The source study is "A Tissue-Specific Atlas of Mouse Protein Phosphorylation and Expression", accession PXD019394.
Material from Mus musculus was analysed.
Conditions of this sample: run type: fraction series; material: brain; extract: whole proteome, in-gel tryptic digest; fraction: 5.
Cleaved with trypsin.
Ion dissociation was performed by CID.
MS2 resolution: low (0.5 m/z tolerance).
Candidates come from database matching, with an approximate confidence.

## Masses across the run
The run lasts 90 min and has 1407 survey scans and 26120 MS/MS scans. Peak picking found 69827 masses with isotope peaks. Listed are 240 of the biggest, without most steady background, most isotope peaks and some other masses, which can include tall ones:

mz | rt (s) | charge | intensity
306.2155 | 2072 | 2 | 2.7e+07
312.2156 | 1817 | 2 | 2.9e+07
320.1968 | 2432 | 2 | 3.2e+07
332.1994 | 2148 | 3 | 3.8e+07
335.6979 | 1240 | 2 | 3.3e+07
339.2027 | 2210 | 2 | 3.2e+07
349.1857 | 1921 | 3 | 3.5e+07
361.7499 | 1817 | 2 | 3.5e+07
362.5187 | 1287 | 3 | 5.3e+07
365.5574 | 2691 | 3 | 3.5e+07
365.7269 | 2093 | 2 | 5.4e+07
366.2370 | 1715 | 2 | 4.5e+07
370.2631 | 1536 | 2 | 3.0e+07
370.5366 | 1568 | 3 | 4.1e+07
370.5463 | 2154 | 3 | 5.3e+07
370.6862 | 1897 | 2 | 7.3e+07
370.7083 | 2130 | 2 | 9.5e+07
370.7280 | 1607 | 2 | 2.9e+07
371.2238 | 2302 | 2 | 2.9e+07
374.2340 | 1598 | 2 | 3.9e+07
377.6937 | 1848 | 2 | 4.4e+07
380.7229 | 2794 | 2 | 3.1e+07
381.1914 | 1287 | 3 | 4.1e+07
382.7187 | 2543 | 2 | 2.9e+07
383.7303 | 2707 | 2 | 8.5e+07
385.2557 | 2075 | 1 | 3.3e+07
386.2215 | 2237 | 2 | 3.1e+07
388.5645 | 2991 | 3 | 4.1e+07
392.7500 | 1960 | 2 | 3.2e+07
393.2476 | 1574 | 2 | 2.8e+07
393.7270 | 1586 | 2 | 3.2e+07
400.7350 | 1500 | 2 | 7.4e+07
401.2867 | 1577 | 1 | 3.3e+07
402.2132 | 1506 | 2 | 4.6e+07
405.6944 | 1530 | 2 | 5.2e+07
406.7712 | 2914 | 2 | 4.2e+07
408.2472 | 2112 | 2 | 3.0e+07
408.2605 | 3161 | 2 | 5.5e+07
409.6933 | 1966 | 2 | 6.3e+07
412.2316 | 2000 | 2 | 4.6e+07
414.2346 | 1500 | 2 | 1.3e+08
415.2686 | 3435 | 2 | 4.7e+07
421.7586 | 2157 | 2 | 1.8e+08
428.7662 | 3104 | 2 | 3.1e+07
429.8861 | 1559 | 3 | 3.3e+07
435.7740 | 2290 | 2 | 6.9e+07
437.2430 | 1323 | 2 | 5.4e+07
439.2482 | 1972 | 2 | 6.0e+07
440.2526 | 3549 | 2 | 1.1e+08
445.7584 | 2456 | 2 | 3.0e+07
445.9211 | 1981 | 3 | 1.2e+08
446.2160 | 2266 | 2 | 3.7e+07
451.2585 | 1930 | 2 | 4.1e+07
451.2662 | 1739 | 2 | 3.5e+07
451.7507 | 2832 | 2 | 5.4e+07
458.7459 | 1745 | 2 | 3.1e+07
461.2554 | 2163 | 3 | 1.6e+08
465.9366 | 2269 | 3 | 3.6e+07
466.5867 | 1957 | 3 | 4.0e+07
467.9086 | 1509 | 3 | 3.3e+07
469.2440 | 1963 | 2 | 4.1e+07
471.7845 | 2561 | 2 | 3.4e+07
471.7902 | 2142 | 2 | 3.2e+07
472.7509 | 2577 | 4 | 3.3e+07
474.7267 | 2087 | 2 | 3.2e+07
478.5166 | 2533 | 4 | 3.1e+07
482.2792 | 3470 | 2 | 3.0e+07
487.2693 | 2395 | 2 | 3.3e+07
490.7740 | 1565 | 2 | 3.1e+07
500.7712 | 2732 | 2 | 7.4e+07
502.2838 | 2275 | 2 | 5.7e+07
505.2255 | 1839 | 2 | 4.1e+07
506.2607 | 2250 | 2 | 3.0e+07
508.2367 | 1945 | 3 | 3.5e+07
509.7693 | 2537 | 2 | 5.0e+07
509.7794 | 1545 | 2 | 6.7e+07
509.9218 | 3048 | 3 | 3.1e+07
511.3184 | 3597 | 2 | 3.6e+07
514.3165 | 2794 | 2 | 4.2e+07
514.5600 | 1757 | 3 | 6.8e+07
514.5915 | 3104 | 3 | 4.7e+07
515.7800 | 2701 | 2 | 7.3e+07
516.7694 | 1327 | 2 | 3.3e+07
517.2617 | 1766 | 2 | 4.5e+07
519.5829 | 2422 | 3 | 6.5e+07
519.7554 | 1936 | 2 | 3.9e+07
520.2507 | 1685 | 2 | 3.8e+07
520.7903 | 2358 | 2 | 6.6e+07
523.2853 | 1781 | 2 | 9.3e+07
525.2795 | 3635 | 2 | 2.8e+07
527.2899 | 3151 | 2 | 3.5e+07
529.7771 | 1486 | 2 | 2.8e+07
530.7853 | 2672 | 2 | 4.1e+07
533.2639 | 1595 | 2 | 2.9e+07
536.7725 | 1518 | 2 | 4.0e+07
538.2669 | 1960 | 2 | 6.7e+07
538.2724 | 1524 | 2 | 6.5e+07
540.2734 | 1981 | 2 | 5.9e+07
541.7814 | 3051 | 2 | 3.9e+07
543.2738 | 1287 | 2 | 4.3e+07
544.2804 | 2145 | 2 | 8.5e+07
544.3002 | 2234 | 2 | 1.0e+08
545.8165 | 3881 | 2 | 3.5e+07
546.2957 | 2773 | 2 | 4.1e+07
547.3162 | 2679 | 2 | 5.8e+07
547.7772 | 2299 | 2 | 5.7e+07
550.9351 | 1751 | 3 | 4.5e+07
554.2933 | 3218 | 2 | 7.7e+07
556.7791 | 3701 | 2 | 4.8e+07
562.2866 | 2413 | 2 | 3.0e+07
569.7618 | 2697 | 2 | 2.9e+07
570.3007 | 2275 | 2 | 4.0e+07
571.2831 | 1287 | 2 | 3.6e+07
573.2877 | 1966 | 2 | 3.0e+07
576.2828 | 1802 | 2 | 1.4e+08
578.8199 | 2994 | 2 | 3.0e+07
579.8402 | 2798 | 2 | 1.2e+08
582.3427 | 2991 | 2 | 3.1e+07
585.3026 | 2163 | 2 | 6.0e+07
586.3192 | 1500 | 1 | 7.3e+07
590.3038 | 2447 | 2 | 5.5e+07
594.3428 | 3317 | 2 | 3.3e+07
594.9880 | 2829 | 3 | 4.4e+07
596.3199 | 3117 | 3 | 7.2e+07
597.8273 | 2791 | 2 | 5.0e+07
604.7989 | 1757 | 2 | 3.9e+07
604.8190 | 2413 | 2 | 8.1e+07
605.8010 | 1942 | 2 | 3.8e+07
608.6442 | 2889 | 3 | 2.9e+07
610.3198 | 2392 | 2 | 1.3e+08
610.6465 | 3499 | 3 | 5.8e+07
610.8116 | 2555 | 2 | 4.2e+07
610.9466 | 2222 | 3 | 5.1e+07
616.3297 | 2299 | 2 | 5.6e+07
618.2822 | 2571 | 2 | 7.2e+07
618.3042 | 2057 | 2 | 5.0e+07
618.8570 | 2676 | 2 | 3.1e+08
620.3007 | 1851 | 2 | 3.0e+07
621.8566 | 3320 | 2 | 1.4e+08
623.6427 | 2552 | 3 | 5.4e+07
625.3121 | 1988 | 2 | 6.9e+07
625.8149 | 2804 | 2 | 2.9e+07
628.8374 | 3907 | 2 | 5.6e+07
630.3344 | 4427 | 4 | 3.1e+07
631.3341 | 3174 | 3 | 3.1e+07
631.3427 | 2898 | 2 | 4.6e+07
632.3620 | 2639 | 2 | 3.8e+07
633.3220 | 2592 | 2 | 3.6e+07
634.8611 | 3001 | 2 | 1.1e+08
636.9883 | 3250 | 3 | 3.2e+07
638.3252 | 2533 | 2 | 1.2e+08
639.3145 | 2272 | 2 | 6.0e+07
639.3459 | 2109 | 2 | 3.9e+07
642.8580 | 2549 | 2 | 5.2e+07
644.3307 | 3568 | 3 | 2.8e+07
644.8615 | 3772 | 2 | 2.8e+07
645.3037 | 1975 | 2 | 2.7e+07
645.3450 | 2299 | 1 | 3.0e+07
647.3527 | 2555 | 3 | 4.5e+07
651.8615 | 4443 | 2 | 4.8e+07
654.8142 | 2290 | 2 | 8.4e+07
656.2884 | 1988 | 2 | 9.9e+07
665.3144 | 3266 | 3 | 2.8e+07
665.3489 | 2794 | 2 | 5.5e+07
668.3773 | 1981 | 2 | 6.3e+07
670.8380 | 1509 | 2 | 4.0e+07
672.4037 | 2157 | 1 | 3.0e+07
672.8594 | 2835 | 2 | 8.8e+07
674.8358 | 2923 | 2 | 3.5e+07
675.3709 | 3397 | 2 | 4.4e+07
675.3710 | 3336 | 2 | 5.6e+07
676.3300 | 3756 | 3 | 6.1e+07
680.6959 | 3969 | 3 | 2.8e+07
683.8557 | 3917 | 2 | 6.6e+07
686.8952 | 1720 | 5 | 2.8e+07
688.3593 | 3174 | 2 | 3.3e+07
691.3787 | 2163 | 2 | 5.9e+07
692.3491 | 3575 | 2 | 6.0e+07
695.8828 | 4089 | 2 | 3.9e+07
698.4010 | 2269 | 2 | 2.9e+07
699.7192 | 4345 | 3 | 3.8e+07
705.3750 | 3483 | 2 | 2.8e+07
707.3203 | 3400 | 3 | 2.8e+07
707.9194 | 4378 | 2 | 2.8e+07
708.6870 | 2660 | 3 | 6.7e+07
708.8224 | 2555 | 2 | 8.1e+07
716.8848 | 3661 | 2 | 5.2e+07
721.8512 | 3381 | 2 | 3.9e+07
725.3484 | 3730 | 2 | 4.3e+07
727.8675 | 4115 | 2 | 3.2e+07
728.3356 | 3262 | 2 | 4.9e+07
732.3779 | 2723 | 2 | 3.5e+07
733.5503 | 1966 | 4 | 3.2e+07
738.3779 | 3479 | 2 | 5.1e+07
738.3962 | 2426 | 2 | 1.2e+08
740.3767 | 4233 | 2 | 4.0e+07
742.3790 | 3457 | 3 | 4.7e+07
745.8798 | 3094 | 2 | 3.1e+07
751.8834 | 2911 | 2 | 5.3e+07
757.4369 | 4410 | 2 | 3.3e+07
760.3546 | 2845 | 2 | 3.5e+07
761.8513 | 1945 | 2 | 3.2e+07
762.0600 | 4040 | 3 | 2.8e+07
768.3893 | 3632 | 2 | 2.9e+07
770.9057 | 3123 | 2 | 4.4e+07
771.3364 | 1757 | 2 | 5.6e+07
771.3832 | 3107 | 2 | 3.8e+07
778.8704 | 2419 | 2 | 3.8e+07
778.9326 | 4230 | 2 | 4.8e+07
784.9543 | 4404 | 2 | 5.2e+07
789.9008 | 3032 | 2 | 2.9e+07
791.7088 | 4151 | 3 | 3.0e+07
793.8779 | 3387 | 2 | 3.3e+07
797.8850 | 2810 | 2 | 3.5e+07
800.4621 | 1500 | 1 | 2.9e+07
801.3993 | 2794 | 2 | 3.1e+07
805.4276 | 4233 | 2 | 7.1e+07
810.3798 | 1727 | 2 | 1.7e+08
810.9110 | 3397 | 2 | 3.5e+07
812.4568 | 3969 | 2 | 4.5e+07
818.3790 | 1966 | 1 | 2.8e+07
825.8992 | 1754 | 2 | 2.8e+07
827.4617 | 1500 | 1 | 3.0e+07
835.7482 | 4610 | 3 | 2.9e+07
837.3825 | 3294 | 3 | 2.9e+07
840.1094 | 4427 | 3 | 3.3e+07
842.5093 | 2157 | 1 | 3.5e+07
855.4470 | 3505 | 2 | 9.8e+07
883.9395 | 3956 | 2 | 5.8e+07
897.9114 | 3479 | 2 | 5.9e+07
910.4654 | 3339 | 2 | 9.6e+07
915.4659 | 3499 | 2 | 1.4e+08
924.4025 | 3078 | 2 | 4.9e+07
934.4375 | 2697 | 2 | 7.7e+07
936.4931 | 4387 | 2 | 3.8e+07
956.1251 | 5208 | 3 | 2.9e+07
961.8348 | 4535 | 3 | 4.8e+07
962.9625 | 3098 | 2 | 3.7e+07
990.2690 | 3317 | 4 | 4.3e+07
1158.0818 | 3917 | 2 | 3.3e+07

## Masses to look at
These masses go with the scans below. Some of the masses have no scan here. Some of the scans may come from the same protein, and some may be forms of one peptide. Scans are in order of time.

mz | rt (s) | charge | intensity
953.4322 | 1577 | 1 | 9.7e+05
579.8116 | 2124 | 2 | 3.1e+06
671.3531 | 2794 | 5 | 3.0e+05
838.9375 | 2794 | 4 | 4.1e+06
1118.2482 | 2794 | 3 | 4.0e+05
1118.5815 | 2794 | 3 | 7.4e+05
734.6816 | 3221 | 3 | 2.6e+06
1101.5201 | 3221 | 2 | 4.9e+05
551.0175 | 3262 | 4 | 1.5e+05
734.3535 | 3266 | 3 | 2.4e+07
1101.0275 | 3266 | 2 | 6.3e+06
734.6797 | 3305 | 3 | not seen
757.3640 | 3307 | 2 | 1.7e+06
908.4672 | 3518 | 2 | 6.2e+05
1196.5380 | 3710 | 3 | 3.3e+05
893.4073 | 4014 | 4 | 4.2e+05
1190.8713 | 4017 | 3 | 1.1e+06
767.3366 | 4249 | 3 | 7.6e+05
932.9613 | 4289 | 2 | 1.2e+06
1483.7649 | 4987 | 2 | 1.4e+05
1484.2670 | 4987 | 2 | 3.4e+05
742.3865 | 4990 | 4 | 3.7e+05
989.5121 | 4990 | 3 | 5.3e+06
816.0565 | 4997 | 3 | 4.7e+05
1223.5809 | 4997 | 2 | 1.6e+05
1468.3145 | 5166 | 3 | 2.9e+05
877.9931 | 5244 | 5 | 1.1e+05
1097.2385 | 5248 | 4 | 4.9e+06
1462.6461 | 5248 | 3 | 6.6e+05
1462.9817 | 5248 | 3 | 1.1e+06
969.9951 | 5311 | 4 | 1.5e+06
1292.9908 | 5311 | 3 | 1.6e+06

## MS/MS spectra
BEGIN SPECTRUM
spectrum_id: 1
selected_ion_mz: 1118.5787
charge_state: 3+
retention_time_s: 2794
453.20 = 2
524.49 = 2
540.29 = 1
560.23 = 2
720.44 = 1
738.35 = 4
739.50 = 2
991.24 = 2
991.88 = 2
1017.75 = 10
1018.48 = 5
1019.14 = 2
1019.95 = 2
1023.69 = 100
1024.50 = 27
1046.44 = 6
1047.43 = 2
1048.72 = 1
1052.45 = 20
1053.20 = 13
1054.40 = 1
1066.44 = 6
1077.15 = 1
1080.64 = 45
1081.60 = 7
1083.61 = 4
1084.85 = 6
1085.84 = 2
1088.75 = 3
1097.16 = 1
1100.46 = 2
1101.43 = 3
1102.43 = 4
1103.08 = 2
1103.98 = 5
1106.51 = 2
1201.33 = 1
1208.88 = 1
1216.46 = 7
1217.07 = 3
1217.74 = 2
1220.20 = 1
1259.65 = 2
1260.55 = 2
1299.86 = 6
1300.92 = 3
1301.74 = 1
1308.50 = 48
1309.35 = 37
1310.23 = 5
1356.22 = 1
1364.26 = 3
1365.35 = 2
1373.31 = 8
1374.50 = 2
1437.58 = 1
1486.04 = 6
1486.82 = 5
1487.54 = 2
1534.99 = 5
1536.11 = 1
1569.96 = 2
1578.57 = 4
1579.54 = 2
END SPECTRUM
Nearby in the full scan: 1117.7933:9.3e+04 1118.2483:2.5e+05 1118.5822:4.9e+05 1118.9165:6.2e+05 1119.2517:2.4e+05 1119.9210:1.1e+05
Top hit: TPSPPEEPSPLPSPTASPN[+0.9840]HTLAPASPAPVRPR
Certainty: doubtful, 30%
Next best: nothing close
Explained peaks: 524.49 = y(10)++, 1308.50 = y(26)++, 1373.31 = y(27)++, 1534.99 = y(30)++, 1023.69 = y(30)+++, 1578.57 = y(31)++, 738.35 = b(7), 1364.26 = y(27)-H2O++, 1017.75 = y(30)-H2O+++, 739.50 = b(7) isotope

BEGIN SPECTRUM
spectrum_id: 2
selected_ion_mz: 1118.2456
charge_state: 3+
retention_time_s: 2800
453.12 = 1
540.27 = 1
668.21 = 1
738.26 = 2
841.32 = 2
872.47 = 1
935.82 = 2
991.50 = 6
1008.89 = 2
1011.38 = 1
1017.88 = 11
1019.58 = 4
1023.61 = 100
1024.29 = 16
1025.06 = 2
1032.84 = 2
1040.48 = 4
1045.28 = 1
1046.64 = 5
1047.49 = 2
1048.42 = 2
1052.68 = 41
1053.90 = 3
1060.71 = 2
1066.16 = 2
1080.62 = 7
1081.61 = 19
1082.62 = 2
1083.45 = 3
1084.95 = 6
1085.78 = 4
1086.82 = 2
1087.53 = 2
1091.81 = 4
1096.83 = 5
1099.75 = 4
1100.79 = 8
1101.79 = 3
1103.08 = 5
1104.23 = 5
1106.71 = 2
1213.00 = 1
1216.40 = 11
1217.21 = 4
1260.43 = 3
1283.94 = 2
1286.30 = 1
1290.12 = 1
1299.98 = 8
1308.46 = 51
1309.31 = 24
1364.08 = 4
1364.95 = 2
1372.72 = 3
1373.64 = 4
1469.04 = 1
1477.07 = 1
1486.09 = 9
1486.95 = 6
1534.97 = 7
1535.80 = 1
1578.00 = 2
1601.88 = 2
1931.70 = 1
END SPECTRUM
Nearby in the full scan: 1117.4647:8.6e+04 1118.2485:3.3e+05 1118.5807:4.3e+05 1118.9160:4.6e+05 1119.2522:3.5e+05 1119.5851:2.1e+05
Top hit: TPSPPEEPSPLPSPTASPNHTLAPASPAPVRPR
Certainty: fairly confident, 90%
Next best: nothing close
Explained peaks: 1216.40 = y(24)++, 1308.46 = y(26)++, 1372.72 = y(27)++, 1486.09 = y(29)++, 1023.61 = y(30)+++, 1578.00 = y(31)++, 1019.58 = b(10), 1100.79 = y(11)-H2O, 991.50 = a(10), 1052.68 = b(21)-H2O++ or y(31)+++, 1101.79 = y(11)-H2O isotope

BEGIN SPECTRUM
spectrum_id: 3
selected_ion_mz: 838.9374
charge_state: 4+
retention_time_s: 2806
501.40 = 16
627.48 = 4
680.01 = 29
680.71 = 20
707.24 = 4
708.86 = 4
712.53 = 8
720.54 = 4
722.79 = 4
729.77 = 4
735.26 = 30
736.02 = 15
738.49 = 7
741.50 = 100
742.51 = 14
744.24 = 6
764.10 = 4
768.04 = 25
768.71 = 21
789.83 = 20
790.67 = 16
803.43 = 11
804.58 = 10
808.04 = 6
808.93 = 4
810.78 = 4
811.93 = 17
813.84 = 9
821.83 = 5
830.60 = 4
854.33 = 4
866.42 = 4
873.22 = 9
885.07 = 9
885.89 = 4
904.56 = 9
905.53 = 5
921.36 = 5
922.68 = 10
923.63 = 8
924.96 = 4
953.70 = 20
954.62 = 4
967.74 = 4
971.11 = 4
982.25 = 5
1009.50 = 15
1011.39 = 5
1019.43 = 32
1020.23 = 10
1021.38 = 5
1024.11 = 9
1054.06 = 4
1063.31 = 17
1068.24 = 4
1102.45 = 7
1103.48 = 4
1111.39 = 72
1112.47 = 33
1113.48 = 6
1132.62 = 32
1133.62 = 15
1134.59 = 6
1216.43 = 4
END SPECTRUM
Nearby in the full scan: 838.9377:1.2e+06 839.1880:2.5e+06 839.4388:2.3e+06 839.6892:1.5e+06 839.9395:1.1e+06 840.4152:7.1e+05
Top hit: TPSPPEEPSPLPSPTASPNHTLAPASPAPVRPR
Certainty: leaning, 80%
Next best: nothing close
Explained peaks: 680.01 = y(20)+++, 1111.39 = y(22)++, 741.50 = y(22)+++, 1216.43 = y(24)++, 738.49 = b(7), 1132.62 = b(11), 904.56 = b(9)-H2O, 1019.43 = b(10) or y(20)++, 905.53 = b(9)-H2O isotope, 1133.62 = b(11) isotope

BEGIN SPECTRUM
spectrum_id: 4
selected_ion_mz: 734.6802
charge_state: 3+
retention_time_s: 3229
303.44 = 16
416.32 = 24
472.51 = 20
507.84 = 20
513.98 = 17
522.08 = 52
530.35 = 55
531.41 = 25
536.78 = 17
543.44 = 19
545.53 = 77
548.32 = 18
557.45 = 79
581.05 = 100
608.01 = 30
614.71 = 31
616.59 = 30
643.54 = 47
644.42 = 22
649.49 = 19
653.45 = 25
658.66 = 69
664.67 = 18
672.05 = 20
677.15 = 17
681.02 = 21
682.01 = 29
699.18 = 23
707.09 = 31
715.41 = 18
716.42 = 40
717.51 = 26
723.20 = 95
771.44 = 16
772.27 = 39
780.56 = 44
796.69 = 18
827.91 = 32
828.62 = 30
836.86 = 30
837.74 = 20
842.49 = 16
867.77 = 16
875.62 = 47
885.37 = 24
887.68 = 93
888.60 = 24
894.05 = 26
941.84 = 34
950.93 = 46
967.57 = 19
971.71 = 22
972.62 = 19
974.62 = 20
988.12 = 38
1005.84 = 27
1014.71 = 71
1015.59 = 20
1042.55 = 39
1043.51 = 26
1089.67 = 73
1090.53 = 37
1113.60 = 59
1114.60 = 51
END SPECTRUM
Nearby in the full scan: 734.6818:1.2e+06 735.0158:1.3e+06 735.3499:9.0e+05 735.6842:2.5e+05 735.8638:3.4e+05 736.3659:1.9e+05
Top hit: VETLHDFEAAN[+0.9840]SDELNLQR
Certainty: fairly confident, 95%
Next best: nothing close
Explained peaks: 303.44 = y(2), 416.32 = y(3), 530.35 = y(4), 643.54 = y(5), 772.27 = y(6), 887.68 = y(7), 974.62 = y(8), 1089.67 = y(9), 545.53 = y(9)++, 581.05 = y(10)++, 616.59 = y(11)++, 681.02 = y(12)++, 842.49 = b(7), 971.71 = b(8), 1042.55 = b(9), 522.08 = b(9)++, 1113.60 = b(10), 557.45 = b(10)++, 614.71 = b(11)++, 658.66 = b(12)++, 780.56 = b(14)++, 836.86 = b(15)++, 894.05 = b(16)++, 950.93 = b(17)++, 1014.71 = b(18)++, 672.05 = y(12)-H2O++, 548.32 = b(10)-H2O++, 649.49 = b(12)-H2O++, 771.44 = b(14)-H2O++, 531.41 = y(4) isotope, 644.42 = y(5) isotope, 888.60 = y(7) isotope, 1043.51 = b(9) isotope, 1090.53 = y(9) isotope, 1114.60 = b(10) isotope

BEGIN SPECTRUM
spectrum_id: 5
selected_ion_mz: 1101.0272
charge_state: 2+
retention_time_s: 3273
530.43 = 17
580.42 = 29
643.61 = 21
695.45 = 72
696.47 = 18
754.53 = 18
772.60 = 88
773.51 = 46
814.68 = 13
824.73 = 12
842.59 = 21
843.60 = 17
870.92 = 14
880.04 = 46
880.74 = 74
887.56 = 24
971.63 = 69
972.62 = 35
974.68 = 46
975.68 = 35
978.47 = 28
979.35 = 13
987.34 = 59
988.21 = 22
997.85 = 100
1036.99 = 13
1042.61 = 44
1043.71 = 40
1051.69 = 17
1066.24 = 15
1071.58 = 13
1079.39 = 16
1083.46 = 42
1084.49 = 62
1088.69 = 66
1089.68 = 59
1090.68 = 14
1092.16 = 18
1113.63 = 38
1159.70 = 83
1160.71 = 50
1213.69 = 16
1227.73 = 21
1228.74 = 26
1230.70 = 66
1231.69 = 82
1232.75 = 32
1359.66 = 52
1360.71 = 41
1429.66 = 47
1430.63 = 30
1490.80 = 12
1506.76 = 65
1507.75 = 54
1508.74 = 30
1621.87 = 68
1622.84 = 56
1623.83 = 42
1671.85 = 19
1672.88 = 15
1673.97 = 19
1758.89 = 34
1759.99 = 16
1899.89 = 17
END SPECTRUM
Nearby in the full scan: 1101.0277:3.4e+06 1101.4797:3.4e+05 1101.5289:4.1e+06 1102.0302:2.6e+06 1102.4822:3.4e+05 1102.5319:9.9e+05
Against scan 4, the neutral mass is about 0.98 Da lighter. The peaks in common include that scan's b(8), b(9), b(10), y(4), y(5), y(6), y(7) and y(8).
Top hit: VETLHDFEAANSDELNLQR
Certainty: confident, 99%
Next best: nothing close
Explained peaks: 530.43 = y(4), 643.61 = y(5), 772.60 = y(6), 887.56 = y(7), 974.68 = y(8), 1088.69 = y(9), 1159.70 = y(10), 1230.70 = y(11), 1359.66 = y(12), 1506.76 = y(13), 1621.87 = y(14), 1758.89 = y(15), 880.04 = y(15)++, 987.34 = y(17)++, 1051.69 = y(18)++, 580.42 = b(5), 695.45 = b(6), 842.59 = b(7), 971.63 = b(8), 1042.61 = b(9), 1113.63 = b(10), 1227.73 = b(11), 1429.66 = b(13), 1671.85 = b(15), 1071.58 = y(9)-NH3, 1213.69 = y(11)-NH3, 1092.16 = precursor-H2O++, 696.47 = b(6) isotope, 773.51 = y(6) isotope, 972.62 = b(8) isotope, 975.68 = y(8) isotope, 1160.71 = y(10) isotope, 1360.71 = y(12) isotope, 1430.63 = b(13) isotope, 1507.75 = y(13) isotope, 1622.84 = y(14) isotope, 1672.88 = b(15) isotope, 1759.99 = y(15) isotope

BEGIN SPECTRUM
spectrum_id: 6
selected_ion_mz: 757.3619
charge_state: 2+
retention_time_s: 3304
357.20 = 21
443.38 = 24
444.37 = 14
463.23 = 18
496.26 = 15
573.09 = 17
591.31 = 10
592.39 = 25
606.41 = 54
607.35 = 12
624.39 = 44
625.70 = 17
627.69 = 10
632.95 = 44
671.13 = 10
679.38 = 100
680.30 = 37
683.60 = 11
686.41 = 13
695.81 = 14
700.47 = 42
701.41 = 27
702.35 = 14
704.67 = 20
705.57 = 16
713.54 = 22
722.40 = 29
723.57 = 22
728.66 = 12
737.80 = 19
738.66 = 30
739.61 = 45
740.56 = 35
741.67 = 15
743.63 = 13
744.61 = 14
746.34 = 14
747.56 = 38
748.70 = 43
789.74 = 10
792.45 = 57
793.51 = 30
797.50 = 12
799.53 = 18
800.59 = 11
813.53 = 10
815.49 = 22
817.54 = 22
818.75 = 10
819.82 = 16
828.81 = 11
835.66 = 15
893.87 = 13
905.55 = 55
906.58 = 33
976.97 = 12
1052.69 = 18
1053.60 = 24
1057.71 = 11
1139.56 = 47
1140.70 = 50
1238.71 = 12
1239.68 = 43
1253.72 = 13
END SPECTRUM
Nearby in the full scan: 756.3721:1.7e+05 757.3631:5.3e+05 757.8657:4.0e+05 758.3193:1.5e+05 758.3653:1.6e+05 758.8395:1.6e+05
Top hit: C[+71.0371]TVSFLLSEDGSGK
Certainty: leaning, 75%
Next best: nothing close
Explained peaks: 463.23 = y(5), 592.39 = y(6), 679.38 = y(7), 792.45 = y(8), 905.55 = y(9), 1052.69 = y(10), 1139.56 = y(11), 1238.71 = y(12), 722.40 = b(6), 357.20 = b(3)-H2O, 591.31 = b(5)-H2O, 817.54 = b(7)-H2O, 748.70 = precursor-H2O++, 680.30 = y(7) isotope, 793.51 = y(8) isotope, 906.58 = y(9) isotope

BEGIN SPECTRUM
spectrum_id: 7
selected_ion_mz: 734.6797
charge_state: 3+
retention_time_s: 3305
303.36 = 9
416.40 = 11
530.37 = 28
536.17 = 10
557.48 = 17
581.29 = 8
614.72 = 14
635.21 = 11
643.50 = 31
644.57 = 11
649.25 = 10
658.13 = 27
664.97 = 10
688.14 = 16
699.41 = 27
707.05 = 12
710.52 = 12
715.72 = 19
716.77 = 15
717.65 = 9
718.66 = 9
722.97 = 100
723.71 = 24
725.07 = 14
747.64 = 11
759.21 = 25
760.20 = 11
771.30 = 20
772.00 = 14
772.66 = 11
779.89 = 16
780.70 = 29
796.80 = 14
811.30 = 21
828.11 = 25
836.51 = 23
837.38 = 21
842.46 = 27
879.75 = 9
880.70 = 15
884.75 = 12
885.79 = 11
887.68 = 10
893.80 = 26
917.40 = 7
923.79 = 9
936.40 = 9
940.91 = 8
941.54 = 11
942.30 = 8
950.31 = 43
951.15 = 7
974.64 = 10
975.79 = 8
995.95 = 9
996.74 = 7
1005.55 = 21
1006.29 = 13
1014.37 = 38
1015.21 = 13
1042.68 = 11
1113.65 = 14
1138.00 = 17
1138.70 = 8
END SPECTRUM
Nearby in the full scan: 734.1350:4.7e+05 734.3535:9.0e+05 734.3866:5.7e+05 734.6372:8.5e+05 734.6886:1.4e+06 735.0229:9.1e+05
The same precursor as scan 4. Shared peaks include that scan's b(18)++, y(2), y(3), y(4), y(5), y(6), y(7) and y(8).
Top hit: VETLHDFEAAN[+0.9840]SDELNLQR
Certainty: leaning, 80%
Next best: VETLHDFEAANSDELNLQR as its M+1 isotope, doubtful, 10%
Explained peaks for the first candidate: 303.36 = y(2), 416.40 = y(3), 530.37 = y(4), 643.50 = y(5), 772.66 = y(6), 887.68 = y(7), 974.64 = y(8), 880.70 = y(15)++, 842.46 = b(7), 1113.65 = b(10), 557.48 = b(10)++, 780.70 = b(14)++, 950.31 = b(17)++, 1014.37 = b(18)++, 644.57 = y(5) isotope

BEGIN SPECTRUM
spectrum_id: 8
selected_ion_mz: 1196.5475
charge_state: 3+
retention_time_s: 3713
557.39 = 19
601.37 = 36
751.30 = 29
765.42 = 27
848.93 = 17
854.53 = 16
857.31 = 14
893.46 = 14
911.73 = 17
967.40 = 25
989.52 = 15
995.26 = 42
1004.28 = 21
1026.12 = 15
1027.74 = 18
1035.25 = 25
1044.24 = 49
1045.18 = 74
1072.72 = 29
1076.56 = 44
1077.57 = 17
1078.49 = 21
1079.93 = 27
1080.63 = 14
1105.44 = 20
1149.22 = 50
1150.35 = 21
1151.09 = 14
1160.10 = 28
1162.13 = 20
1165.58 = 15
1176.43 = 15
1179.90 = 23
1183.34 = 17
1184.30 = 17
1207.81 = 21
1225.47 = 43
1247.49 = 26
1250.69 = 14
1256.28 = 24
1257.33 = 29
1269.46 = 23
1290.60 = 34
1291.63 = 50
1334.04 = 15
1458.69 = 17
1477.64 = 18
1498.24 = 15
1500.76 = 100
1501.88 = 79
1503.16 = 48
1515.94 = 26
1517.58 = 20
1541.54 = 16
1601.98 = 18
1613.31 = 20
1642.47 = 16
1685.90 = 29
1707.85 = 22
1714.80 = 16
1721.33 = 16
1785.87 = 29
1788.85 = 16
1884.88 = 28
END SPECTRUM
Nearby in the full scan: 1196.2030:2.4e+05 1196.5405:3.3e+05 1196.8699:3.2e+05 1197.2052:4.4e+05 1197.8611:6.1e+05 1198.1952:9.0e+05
Top hit: KFC[+57.0215]ASGPYGGEDC[+57.0215]PQ[+0.9840]WM[+15.9949]VPITISTSEDPNQAK
Certainty: fairly confident, 85%
Next best: nothing close
Explained peaks: 557.39 = y(5), 989.52 = y(9), 1076.56 = y(10), 1290.60 = y(12), 1500.76 = y(14), 967.40 = y(17)++, 1079.93 = y(19)++, 1160.10 = y(20)++, 1541.54 = y(28)++, 1269.46 = b(12), 995.26 = b(17)++, 1044.24 = b(18)++, 1149.22 = b(20)++, 1458.69 = b(26)++, 1685.90 = b(30)++, 1151.09 = y(20)-H2O++, 893.46 = b(8)-H2O, 1721.33 = b(31)++ or y(31)-H2O++, 1077.57 = y(10) isotope, 1501.88 = y(14) isotope

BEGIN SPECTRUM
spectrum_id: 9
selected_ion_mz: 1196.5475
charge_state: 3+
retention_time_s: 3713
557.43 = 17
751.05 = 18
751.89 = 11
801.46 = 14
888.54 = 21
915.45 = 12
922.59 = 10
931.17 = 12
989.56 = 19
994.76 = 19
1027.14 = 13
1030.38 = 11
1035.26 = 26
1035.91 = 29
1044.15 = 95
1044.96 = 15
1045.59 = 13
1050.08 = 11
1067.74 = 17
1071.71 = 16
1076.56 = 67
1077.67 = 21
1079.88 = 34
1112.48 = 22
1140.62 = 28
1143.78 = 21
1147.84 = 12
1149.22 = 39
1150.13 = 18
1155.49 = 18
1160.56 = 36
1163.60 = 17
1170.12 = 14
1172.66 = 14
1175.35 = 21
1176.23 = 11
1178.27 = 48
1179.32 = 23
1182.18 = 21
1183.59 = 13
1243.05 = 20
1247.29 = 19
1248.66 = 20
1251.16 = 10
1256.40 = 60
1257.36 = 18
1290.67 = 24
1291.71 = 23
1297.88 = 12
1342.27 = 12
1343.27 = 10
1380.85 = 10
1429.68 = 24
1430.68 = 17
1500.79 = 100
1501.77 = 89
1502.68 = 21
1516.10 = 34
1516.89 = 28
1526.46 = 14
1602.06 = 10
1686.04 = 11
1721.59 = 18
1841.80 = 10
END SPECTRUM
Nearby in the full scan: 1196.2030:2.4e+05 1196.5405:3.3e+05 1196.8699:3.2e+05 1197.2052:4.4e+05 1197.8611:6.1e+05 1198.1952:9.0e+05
Same precursor as scan 8 and at about the same time. Recurring here: scan 8's b(20)++, b(30)++, y(5), y(9), y(10), y(12), y(14) and y(19)++.
Top hit: KFC[+57.0215]ASGPYGGEDC[+57.0215]PQ[+0.9840]WM[+15.9949]VPITISTSEDPNQAK
Certainty: leaning, 65%
Next best: KFC[+57.0215]ASGPYGGEDC[+57.0215]PQWM[+15.9949]VPITISTSEDPNQAK as its M+1 isotope, doubtful, 20%
Explained peaks for the first candidate: 557.43 = y(5), 801.46 = y(7), 888.54 = y(8), 989.56 = y(9), 1076.56 = y(10), 1290.67 = y(12), 1500.79 = y(14), 751.05 = y(14)++, 1079.88 = y(19)++, 1429.68 = b(13), 1841.80 = b(16), 1044.15 = b(18)++, 1149.22 = b(20)++, 1256.40 = b(22)++, 1516.10 = b(27)++, 1686.04 = b(30)++, 1140.62 = b(20)-H2O++, 1721.59 = b(31)++ or y(31)-H2O++, 1077.67 = y(10) isotope, 1291.71 = y(12) isotope, 1430.68 = b(13) isotope, 1501.77 = y(14) isotope

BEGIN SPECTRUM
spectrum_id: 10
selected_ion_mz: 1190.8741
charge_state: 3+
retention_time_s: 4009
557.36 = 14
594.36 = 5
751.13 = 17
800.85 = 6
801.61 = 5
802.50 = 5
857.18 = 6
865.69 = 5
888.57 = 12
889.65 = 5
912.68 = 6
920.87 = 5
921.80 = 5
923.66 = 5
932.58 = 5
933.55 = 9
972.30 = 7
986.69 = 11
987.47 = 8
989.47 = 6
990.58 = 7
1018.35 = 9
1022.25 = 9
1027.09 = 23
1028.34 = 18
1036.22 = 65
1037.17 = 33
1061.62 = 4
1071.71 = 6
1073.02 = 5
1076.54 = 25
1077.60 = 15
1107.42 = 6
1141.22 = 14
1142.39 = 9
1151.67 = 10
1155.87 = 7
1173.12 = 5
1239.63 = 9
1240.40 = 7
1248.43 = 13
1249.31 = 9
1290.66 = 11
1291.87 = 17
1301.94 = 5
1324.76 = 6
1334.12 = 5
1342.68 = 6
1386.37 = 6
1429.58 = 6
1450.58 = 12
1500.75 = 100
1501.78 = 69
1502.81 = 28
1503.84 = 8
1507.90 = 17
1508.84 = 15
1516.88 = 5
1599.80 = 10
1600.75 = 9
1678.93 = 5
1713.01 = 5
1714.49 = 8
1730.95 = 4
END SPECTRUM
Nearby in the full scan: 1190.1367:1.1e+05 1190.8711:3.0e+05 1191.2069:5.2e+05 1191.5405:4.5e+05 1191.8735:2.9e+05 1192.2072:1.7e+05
Compared with scan 8, the neutral mass is about 17.02 Da lighter. Shared peaks include scan 8's y(5), y(9), y(10), y(12) and y(14). Moved by the same mass, divided by the ion's charge: that scan's b(17)++ to 986.69, b(18)++ to 1036.22, b(26)++ to 1450.58, y(19)++ to 1071.71, y(20)++ to 1151.67.
Top hit: KFC[+57.0215]ASGPYGGEDC[+57.0215]PQWMVPITISTSEDPNQAK
Certainty: fairly confident, 90%
Next best: nothing close
Explained peaks: 557.36 = y(5), 888.57 = y(8), 989.47 = y(9), 1076.54 = y(10), 1290.66 = y(12), 1500.75 = y(14), 751.13 = y(14)++, 1599.80 = y(15), 1730.95 = y(16), 1071.71 = y(19)++, 1151.67 = y(20)++, 594.36 = b(5), 1429.58 = b(13), 920.87 = b(16)++, 986.69 = b(17)++, 1036.22 = b(18)++, 1141.22 = b(20)++, 1248.43 = b(22)++, 1291.87 = b(23)++, 1450.58 = b(26)++, 1507.90 = b(27)++, 1027.09 = b(18)-H2O++, 889.65 = y(8) isotope, 1077.60 = y(10) isotope, 1501.78 = y(14) isotope, 1600.75 = y(15) isotope

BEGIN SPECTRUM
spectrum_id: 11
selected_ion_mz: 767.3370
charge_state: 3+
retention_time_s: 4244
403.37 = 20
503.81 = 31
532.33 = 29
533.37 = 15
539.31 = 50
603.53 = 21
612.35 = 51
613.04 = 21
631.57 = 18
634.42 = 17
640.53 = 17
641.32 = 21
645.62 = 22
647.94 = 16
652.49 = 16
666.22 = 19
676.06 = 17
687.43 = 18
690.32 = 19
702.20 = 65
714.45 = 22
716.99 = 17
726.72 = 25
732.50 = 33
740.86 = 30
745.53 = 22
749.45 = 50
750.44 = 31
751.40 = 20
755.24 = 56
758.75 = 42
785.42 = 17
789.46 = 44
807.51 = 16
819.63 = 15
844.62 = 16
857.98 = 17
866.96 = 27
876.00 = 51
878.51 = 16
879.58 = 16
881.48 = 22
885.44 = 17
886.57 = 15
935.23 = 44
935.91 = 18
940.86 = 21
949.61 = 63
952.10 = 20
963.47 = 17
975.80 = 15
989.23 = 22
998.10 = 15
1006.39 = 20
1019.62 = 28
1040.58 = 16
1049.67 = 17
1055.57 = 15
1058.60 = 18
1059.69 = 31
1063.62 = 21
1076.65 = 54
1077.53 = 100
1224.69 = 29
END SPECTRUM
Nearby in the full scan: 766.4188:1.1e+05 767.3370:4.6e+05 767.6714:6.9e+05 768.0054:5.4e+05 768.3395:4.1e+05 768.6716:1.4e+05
Top hit: MC[+71.0371]INTEWGAFGDDGSLEDIR
Certainty: leaning, 70%
Next best: nothing close
Explained peaks: 403.37 = y(3), 532.33 = y(4), 645.62 = y(5), 732.50 = y(6), 789.46 = y(7), 1019.62 = y(9), 1076.65 = y(10), 612.35 = y(11)++, 647.94 = y(12)++, 634.42 = b(5), 1077.53 = b(9), 1224.69 = b(10), 641.32 = b(11)++, 1063.62 = b(19)++, 714.45 = y(6)-H2O, 745.53 = b(6)-H2O, 819.63 = b(15)-H2O++, 949.61 = b(7) or b(17)++, 998.10 = y(18)++ or b(18)-H2O++

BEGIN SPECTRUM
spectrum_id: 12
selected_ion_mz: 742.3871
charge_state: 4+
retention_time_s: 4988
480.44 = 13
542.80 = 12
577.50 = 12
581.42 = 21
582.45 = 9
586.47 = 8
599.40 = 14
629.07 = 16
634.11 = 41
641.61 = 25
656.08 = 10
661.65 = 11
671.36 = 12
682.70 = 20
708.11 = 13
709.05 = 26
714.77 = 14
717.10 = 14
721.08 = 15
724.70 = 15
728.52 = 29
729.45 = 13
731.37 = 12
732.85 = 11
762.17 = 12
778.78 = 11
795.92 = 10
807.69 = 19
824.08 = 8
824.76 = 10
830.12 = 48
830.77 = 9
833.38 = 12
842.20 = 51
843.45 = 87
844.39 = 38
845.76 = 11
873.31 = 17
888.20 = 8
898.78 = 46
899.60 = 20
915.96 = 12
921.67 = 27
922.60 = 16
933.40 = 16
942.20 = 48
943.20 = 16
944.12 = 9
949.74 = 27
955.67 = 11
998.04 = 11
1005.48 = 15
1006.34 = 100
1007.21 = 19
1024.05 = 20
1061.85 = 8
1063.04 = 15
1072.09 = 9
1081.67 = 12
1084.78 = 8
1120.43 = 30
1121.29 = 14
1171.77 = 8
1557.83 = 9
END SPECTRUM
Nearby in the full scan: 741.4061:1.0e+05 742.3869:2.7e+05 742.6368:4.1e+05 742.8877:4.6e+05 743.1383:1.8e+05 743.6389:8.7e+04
Top hit: LPAEVSPINYSLC[+57.0215]LKPDLLDFTFEGK
Certainty: confident, 99%
Next best: nothing close
Explained peaks: 480.44 = y(4), 581.42 = y(5), 728.52 = y(6), 843.45 = y(7), 641.61 = y(11)++, 762.17 = y(13)++, 842.20 = y(14)++, 898.78 = y(15)++, 942.20 = y(16)++, 721.08 = y(18)+++, 807.69 = b(8), 921.67 = b(9), 1084.78 = b(10), 1171.77 = b(11), 949.74 = b(17)++, 1006.34 = b(18)++, 1063.04 = b(19)++, 1120.43 = b(20)++, 582.45 = y(5) isotope, 729.45 = y(6) isotope, 844.39 = y(7) isotope, 922.60 = b(9) isotope

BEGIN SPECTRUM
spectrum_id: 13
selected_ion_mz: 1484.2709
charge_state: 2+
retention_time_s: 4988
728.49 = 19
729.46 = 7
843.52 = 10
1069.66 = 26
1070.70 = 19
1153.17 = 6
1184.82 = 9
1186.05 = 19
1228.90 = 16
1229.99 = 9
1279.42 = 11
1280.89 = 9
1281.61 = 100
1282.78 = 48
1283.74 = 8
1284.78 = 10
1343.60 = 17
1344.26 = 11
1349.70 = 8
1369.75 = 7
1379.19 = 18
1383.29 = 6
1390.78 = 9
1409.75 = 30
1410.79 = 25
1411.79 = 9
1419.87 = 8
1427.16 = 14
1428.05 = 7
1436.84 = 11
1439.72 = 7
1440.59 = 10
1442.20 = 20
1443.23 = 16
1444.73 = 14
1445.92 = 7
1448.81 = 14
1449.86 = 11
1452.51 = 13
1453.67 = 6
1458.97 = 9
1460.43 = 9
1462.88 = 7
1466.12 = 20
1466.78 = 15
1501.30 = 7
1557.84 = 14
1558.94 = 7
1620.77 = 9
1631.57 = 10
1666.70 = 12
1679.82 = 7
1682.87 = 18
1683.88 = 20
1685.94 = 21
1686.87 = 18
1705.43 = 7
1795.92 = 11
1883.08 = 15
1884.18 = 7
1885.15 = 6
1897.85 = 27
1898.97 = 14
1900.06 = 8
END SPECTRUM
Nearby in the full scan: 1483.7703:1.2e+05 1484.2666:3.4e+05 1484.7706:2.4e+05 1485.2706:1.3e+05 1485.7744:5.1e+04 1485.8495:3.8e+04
Top hit: LPAEVSPINYSLC[+57.0215]LKPDLLDFTFEGK as its M+1 isotope
Certainty: fairly confident, 95%
Next best: nothing close
Explained peaks: 728.49 = y(6), 1069.66 = y(9), 1281.61 = y(11), 1409.75 = y(12), 1682.87 = y(14), 1795.92 = y(15), 1883.08 = y(16), 1379.19 = y(24)++, 1427.16 = y(25)++, 1284.78 = b(12), 1444.73 = b(13), 1557.84 = b(14), 1685.94 = b(15), 1369.75 = y(24)-H2O++, 843.52 = y(7) or b(15)++, 729.46 = y(6) isotope, 1070.70 = y(9) isotope, 1282.78 = y(11) isotope, 1410.79 = y(12) isotope, 1445.92 = b(13) isotope, 1558.94 = b(14) isotope, 1683.88 = y(14) isotope, 1686.87 = b(15) isotope, 1884.18 = y(16) isotope

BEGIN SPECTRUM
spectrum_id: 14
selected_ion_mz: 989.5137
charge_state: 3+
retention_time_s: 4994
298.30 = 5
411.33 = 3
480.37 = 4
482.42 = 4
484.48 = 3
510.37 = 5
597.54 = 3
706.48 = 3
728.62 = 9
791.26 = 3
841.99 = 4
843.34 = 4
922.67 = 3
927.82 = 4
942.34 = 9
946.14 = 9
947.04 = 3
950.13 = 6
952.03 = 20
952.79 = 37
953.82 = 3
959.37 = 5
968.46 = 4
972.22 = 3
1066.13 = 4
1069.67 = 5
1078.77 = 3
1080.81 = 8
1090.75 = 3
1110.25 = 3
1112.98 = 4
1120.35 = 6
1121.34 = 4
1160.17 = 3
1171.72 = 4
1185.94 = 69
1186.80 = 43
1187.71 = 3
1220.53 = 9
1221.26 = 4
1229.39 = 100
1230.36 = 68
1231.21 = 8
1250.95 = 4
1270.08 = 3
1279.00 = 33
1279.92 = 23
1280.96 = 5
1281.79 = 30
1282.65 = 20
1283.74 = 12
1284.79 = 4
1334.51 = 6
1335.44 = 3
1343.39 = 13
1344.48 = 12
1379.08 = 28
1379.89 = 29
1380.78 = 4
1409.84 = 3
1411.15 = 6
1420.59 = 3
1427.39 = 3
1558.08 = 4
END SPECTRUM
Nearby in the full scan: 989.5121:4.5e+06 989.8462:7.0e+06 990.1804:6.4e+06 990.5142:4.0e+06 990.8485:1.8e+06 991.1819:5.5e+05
The same neutral mass as scan 12, at another charge and at about the same time. Shared peaks include scan 12's b(11), b(20)++, y(4), y(6), y(14)++ and y(16)++.
Top hit: LPAEVSPINYSLC[+57.0215]LKPDLLDFTFEGK
Certainty: confident, 99%
Next best: nothing close
Explained peaks: 480.37 = y(4), 728.62 = y(6), 1069.67 = y(9), 1281.79 = y(11), 1409.84 = y(12), 841.99 = y(14)++, 942.34 = y(16)++, 1080.81 = y(18)++, 1185.94 = y(20)++, 1229.39 = y(21)++, 1279.00 = y(22)++, 1343.39 = y(23)++, 1379.08 = y(24)++, 1427.39 = y(25)++, 952.03 = y(25)+++, 411.33 = b(4), 510.37 = b(5), 1171.72 = b(11), 1120.35 = b(20)++, 1220.53 = y(21)-H2O++ or y(21)-NH3++, 1282.65 = y(11) isotope

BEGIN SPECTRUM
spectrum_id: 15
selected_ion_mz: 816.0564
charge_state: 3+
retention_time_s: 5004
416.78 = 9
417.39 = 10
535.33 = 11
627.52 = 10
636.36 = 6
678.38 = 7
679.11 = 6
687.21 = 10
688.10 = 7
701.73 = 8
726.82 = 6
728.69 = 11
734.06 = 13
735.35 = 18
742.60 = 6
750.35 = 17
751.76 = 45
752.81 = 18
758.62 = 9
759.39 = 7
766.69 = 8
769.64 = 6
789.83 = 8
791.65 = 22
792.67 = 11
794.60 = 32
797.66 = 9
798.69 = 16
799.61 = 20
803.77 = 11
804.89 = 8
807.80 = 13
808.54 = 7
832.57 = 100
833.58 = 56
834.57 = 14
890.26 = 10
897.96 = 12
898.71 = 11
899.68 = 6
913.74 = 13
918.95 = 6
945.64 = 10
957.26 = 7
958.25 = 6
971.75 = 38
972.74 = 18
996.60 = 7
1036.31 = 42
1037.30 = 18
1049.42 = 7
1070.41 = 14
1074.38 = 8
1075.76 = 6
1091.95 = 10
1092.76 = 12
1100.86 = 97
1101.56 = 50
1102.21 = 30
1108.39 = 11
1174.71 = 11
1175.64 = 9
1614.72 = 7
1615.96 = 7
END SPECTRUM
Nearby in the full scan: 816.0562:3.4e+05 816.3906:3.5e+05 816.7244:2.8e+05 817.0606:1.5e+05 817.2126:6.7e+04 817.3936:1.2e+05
Top hit: VFEEFNVDLQEELPSLWSSR + a sodium ion in place of a proton (+21.982 Da) (site open)
Certainty: fairly confident, 90%
Next best: nothing close
Explained peaks: 535.33 = y(4), 735.35 = y(6), 832.57 = y(7), 416.78 = y(7)++, 945.64 = y(8), 1074.38 = y(9), 734.06 = y(12)++, 791.65 = y(13)++, 897.96 = y(15)++, 971.75 = y(16)++, 1036.31 = y(17)++, 1100.86 = y(18)++, 687.21 = b(11)++, 751.76 = b(12)++, 1614.72 = b(13), 807.80 = b(13)++, 1049.42 = b(17)++, 742.60 = b(12)-H2O++, 833.58 = y(7) isotope

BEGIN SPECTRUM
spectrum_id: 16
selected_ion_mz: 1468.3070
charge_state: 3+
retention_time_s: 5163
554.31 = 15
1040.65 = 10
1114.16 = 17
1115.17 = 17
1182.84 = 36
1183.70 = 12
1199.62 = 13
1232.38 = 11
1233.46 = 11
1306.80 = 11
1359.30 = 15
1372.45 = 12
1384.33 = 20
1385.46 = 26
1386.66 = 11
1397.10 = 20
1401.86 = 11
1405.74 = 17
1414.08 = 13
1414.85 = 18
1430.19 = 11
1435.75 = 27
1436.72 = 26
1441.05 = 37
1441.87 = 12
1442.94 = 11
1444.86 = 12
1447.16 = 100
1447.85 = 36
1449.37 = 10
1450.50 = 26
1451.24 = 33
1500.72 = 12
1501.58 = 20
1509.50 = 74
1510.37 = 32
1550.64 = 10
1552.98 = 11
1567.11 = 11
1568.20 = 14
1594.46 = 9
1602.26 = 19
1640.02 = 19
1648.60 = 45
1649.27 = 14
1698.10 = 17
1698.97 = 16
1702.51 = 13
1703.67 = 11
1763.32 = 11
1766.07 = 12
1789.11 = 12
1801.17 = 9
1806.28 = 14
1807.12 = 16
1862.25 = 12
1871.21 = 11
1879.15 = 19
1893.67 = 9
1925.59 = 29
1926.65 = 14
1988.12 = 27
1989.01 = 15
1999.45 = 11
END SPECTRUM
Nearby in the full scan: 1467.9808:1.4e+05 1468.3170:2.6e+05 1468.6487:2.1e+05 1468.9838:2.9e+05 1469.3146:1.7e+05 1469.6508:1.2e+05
Top hit: SQNVSM[+15.9949]ESEVYDTPEN[+0.9840]IVHGSGSQLFDHVAEC[+57.0215]LGDFMEK
Certainty: tentative, 50%
Next best: SQNVSM[+15.9949]ESEVYDTPENIVHGSGSQ[+0.9840]LFDHVAEC[+57.0215]LGDFMEK, doubtful, 25%
Explained peaks for the first candidate: 554.31 = y(4), 1199.62 = y(10), 1435.75 = y(12), 1550.64 = y(13), 1114.16 = y(20)++, 1182.84 = y(21)++, 1232.38 = y(22)++, 1509.50 = y(27)++, 1567.11 = y(28)++, 1648.60 = y(29)++, 1806.28 = y(32)++, 1871.21 = y(33)++, 1988.12 = y(35)++, 1385.46 = b(12), 1233.46 = b(23)++, 1925.59 = b(35)++, 1401.86 = y(25)-H2O++, 1640.02 = y(29)-H2O++, 1386.66 = b(12) isotope, 1436.72 = y(12) isotope

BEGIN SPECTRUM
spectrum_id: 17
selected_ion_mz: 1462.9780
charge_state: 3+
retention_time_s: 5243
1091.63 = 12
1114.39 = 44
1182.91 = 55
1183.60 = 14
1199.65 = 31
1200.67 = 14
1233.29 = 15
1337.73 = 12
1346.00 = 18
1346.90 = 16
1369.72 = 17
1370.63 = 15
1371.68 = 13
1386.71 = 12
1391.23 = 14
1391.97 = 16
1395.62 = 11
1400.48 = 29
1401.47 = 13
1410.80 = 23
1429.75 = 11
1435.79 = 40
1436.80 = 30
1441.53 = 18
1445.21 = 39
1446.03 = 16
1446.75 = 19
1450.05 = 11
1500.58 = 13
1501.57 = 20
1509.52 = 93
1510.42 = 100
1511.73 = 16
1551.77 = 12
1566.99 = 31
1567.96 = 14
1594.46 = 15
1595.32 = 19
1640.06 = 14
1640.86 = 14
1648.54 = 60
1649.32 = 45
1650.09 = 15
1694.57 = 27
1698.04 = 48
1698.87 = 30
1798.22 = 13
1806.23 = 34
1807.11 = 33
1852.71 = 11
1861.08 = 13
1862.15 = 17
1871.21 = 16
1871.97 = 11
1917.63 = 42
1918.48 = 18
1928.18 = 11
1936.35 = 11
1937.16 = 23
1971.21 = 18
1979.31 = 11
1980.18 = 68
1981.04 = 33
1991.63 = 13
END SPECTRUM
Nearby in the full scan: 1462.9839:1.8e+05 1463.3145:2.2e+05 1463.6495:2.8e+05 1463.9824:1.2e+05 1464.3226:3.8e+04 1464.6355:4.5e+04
Top hit: SQNVSMESEVYDTPENIVHGSGSQ[+0.9840]LFDHVAEC[+57.0215]LGDFMEK
Certainty: doubtful, 25%
Next best: SQNVSMESEVYDTPEN[+0.9840]IVHGSGSQLFDHVAEC[+57.0215]LGDFMEK, doubtful, 10%
Explained peaks for the first candidate: 1199.65 = y(10), 1435.79 = y(12), 1698.04 = y(14), 1114.39 = y(20)++, 1182.91 = y(21)++, 1509.52 = y(27)++, 1806.23 = y(32)++, 1871.21 = y(33)++, 1936.35 = y(34)++, 1980.18 = y(35)++, 1091.63 = b(10), 1369.72 = b(12), 1917.63 = b(35)++, 1200.67 = y(10) isotope, 1370.63 = b(12) isotope, 1436.80 = y(12) isotope, 1698.87 = y(14) isotope

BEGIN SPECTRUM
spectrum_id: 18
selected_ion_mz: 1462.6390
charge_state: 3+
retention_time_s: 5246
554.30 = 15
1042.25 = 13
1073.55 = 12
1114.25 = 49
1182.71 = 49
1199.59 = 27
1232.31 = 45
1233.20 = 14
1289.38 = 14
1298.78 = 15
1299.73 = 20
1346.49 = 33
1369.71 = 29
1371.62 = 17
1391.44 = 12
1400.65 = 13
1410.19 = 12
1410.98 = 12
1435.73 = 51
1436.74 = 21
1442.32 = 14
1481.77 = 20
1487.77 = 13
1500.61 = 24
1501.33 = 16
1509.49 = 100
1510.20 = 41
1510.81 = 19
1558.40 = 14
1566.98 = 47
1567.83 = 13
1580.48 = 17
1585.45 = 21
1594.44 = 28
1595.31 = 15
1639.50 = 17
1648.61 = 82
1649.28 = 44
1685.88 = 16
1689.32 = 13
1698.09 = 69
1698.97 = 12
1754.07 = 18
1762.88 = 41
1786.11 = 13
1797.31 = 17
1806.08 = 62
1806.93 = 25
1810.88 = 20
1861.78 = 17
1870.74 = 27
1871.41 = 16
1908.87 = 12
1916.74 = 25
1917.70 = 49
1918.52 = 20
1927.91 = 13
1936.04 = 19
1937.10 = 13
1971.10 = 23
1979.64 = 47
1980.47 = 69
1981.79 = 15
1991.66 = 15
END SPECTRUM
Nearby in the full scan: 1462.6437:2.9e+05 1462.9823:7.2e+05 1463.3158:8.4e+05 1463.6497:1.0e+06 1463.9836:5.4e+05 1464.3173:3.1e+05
Top hit: SQNVSMESEVYDTPENIVHGSGSQLFDHVAEC[+57.0215]LGDFMEK
Certainty: fairly confident, 90%
Next best: nothing close
Explained peaks: 554.30 = y(4), 1199.59 = y(10), 1298.78 = y(11), 1435.73 = y(12), 1042.25 = y(18)++, 1114.25 = y(20)++, 1182.71 = y(21)++, 1232.31 = y(22)++, 1509.49 = y(27)++, 1566.98 = y(28)++, 1648.61 = y(29)++, 1698.09 = y(30)++, 1806.08 = y(32)++, 1870.74 = y(33)++, 1936.04 = y(34)++, 1979.64 = y(35)++, 1391.44 = y(37)+++, 1369.71 = b(12), 1594.44 = b(29)++, 1916.74 = b(35)++, 1639.50 = y(29)-H2O++, 1073.55 = b(10)-H2O, 1585.45 = b(29)-H2O++, 1810.88 = y(15) or b(16), 1436.74 = y(12) isotope

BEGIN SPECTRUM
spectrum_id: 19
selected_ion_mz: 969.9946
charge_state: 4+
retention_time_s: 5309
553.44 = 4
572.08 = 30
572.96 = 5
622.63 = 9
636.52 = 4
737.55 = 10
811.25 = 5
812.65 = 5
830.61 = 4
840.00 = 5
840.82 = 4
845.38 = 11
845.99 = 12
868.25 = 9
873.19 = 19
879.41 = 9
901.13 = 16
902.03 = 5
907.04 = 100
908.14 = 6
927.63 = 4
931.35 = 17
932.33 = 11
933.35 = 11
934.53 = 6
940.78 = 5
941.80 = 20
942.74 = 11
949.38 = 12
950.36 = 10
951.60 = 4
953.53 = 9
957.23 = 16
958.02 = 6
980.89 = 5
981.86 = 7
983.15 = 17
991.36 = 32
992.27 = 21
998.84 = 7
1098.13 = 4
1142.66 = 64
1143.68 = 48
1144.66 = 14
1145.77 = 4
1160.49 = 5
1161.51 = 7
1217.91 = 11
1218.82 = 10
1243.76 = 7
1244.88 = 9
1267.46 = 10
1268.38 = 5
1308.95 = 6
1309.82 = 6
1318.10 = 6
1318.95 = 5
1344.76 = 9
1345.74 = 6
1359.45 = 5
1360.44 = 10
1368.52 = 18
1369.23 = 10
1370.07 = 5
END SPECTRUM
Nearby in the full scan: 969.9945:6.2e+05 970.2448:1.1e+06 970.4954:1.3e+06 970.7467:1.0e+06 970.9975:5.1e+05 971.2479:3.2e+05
Top hit: ELKQENIINFFEDNFVPEINVTTPSQNEVLEVK
Certainty: fairly confident, 90%
Next best: nothing close
Explained peaks: 830.61 = y(7), 1142.66 = y(10), 572.08 = y(10)++, 1243.76 = y(11), 622.63 = y(11)++, 1344.76 = y(12), 949.38 = y(17)++, 868.25 = b(14)++, 941.80 = b(15)++, 991.36 = b(16)++, 1160.49 = b(19)++, 1217.91 = b(20)++, 1267.46 = b(21)++, 1368.52 = b(23)++, 1143.68 = y(10) isotope, 1345.74 = y(12) isotope

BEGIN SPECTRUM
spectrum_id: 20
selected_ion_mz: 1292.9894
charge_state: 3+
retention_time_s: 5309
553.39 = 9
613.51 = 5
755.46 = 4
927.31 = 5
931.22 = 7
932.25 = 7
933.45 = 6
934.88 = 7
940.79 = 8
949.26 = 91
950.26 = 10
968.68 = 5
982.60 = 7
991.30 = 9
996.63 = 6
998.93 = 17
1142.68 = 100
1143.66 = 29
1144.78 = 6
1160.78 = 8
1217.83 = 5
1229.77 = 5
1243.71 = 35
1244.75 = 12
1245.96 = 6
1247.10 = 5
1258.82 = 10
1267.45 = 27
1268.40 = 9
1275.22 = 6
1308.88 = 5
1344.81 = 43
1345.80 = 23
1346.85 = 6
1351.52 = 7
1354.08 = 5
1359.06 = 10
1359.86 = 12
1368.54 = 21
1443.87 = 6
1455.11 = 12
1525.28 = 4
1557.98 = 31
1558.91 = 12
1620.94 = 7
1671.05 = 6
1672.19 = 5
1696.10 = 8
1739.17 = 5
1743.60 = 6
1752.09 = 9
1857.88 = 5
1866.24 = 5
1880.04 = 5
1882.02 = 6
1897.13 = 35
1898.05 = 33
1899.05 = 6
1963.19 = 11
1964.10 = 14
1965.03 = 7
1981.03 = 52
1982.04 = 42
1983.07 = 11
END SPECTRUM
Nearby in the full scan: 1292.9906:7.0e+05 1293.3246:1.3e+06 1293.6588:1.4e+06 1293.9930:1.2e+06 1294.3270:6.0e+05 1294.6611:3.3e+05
Same neutral mass as scan 19, in a different charge state and at about the same time. Recurring here: scan 19's b(19)++, b(20)++, b(21)++, b(23)++, y(10), y(11), y(12) and y(17)++.
Top hit: ELKQENIINFFEDNFVPEINVTTPSQNEVLEVK
Certainty: fairly confident, 90%
Next best: nothing close
Explained peaks: 1142.68 = y(10), 1243.71 = y(11), 1344.81 = y(12), 1443.87 = y(13), 1557.98 = y(14), 1671.05 = y(15), 1897.13 = y(17), 949.26 = y(17)++, 998.93 = y(18)++, 1455.11 = y(25)++, 968.68 = b(8), 1229.77 = b(10), 1620.94 = b(13), 1882.02 = b(15), 1981.03 = b(16), 991.30 = b(16)++, 1160.78 = b(19)++, 1217.83 = b(20)++, 1267.45 = b(21)++, 1368.54 = b(23)++, 1752.09 = b(30)++, 1880.04 = y(17)-NH3, 1308.88 = b(22)-H2O++, 1143.66 = y(10) isotope, 1244.75 = y(11) isotope, 1345.80 = y(12) isotope, 1558.91 = y(14) isotope, 1672.19 = y(15) isotope, 1898.05 = y(17) isotope, 1982.04 = b(16) isotope

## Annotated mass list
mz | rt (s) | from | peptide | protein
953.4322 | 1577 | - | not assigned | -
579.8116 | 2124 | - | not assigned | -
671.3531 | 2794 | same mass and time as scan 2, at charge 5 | TPSPPEEPSPLPSPTASPNHTLAPASPAPVRPR | Amph
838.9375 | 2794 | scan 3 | TPSPPEEPSPLPSPTASPNHTLAPASPAPVRPR (uncertain) | Amph, if the peptide is right
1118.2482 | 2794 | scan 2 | TPSPPEEPSPLPSPTASPNHTLAPASPAPVRPR | Amph
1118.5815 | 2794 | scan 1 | TPSPPEEPSPLPSPTASPN[+0.9840]HTLAPASPAPVRPR (only a guess) | Amph, if the peptide is right
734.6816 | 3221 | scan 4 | VETLHDFEAAN[+0.9840]SDELNLQR | Amph
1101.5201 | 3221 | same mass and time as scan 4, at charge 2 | VETLHDFEAAN[+0.9840]SDELNLQR | Amph
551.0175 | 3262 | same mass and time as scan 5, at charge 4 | VETLHDFEAANSDELNLQR | Amph
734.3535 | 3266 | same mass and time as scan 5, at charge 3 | VETLHDFEAANSDELNLQR | Amph
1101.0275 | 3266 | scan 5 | VETLHDFEAANSDELNLQR | Amph
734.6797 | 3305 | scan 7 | VETLHDFEAAN[+0.9840]SDELNLQR (uncertain) | Amph
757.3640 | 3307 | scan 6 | C[+71.0371]TVSFLLSEDGSGK (uncertain) | Hk1, if the peptide is right
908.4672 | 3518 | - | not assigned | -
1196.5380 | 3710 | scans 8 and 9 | KFC[+57.0215]ASGPYGGEDC[+57.0215]PQ[+0.9840]WM[+15.9949]VPITISTSEDPNQAK | Npepps
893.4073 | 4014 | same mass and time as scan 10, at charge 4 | KFC[+57.0215]ASGPYGGEDC[+57.0215]PQWMVPITISTSEDPNQAK | Npepps
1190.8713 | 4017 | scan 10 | KFC[+57.0215]ASGPYGGEDC[+57.0215]PQWMVPITISTSEDPNQAK | Npepps
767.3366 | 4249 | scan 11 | MC[+71.0371]INTEWGAFGDDGSLEDIR (uncertain) | Hk1, if the peptide is right
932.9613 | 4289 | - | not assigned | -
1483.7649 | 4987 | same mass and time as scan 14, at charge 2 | LPAEVSPINYSLC[+57.0215]LKPDLLDFTFEGK | Npepps
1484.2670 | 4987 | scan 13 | LPAEVSPINYSLC[+57.0215]LKPDLLDFTFEGK as its M+1 isotope | Npepps
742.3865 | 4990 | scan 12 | LPAEVSPINYSLC[+57.0215]LKPDLLDFTFEGK | Npepps
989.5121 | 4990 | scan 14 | LPAEVSPINYSLC[+57.0215]LKPDLLDFTFEGK | Npepps
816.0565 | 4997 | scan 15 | VFEEFNVDLQEELPSLWSSR with a sodium ion in place of a proton (+21.982 Da) (unlocalised) | Amph
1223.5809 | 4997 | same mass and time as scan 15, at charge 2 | VFEEFNVDLQEELPSLWSSR and a sodium ion in place of a proton (+21.982 Da), position not fixed by the fragments | Amph
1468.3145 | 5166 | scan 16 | SQNVSM[+15.9949]ESEVYDTPEN[+0.9840]IVHGSGSQLFDHVAEC[+57.0215]LGDFMEK (only a guess) | Hk1, if the peptide is right
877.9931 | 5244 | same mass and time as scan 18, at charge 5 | SQNVSMESEVYDTPENIVHGSGSQLFDHVAEC[+57.0215]LGDFMEK | Hk1
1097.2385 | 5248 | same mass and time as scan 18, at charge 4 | SQNVSMESEVYDTPENIVHGSGSQLFDHVAEC[+57.0215]LGDFMEK | Hk1
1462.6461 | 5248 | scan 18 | SQNVSMESEVYDTPENIVHGSGSQLFDHVAEC[+57.0215]LGDFMEK | Hk1
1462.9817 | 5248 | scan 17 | SQNVSMESEVYDTPENIVHGSGSQ[+0.9840]LFDHVAEC[+57.0215]LGDFMEK (only a guess) | Hk1, if the peptide is right
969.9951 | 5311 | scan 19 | ELKQENIINFFEDNFVPEINVTTPSQNEVLEVK | Amph
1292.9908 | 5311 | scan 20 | ELKQENIINFFEDNFVPEINVTTPSQNEVLEVK | Amph

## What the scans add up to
- Scans 2, 4, 5, 7, 15, 19 and 20: 4 peptides of Amphiphysin (Amph, Q7TQF7). These scans cover residues 179-198, 260-292, 314-346 and 618-636 of its 686 residues. Scans 1 and 3 may belong here too.
- Scans 8, 9, 10, 12, 13 and 14: 2 peptides of Puromycin-sensitive aminopeptidase (Npepps, Q11011). These scans cover residues 55-80 and 526-557 of its 920 residues.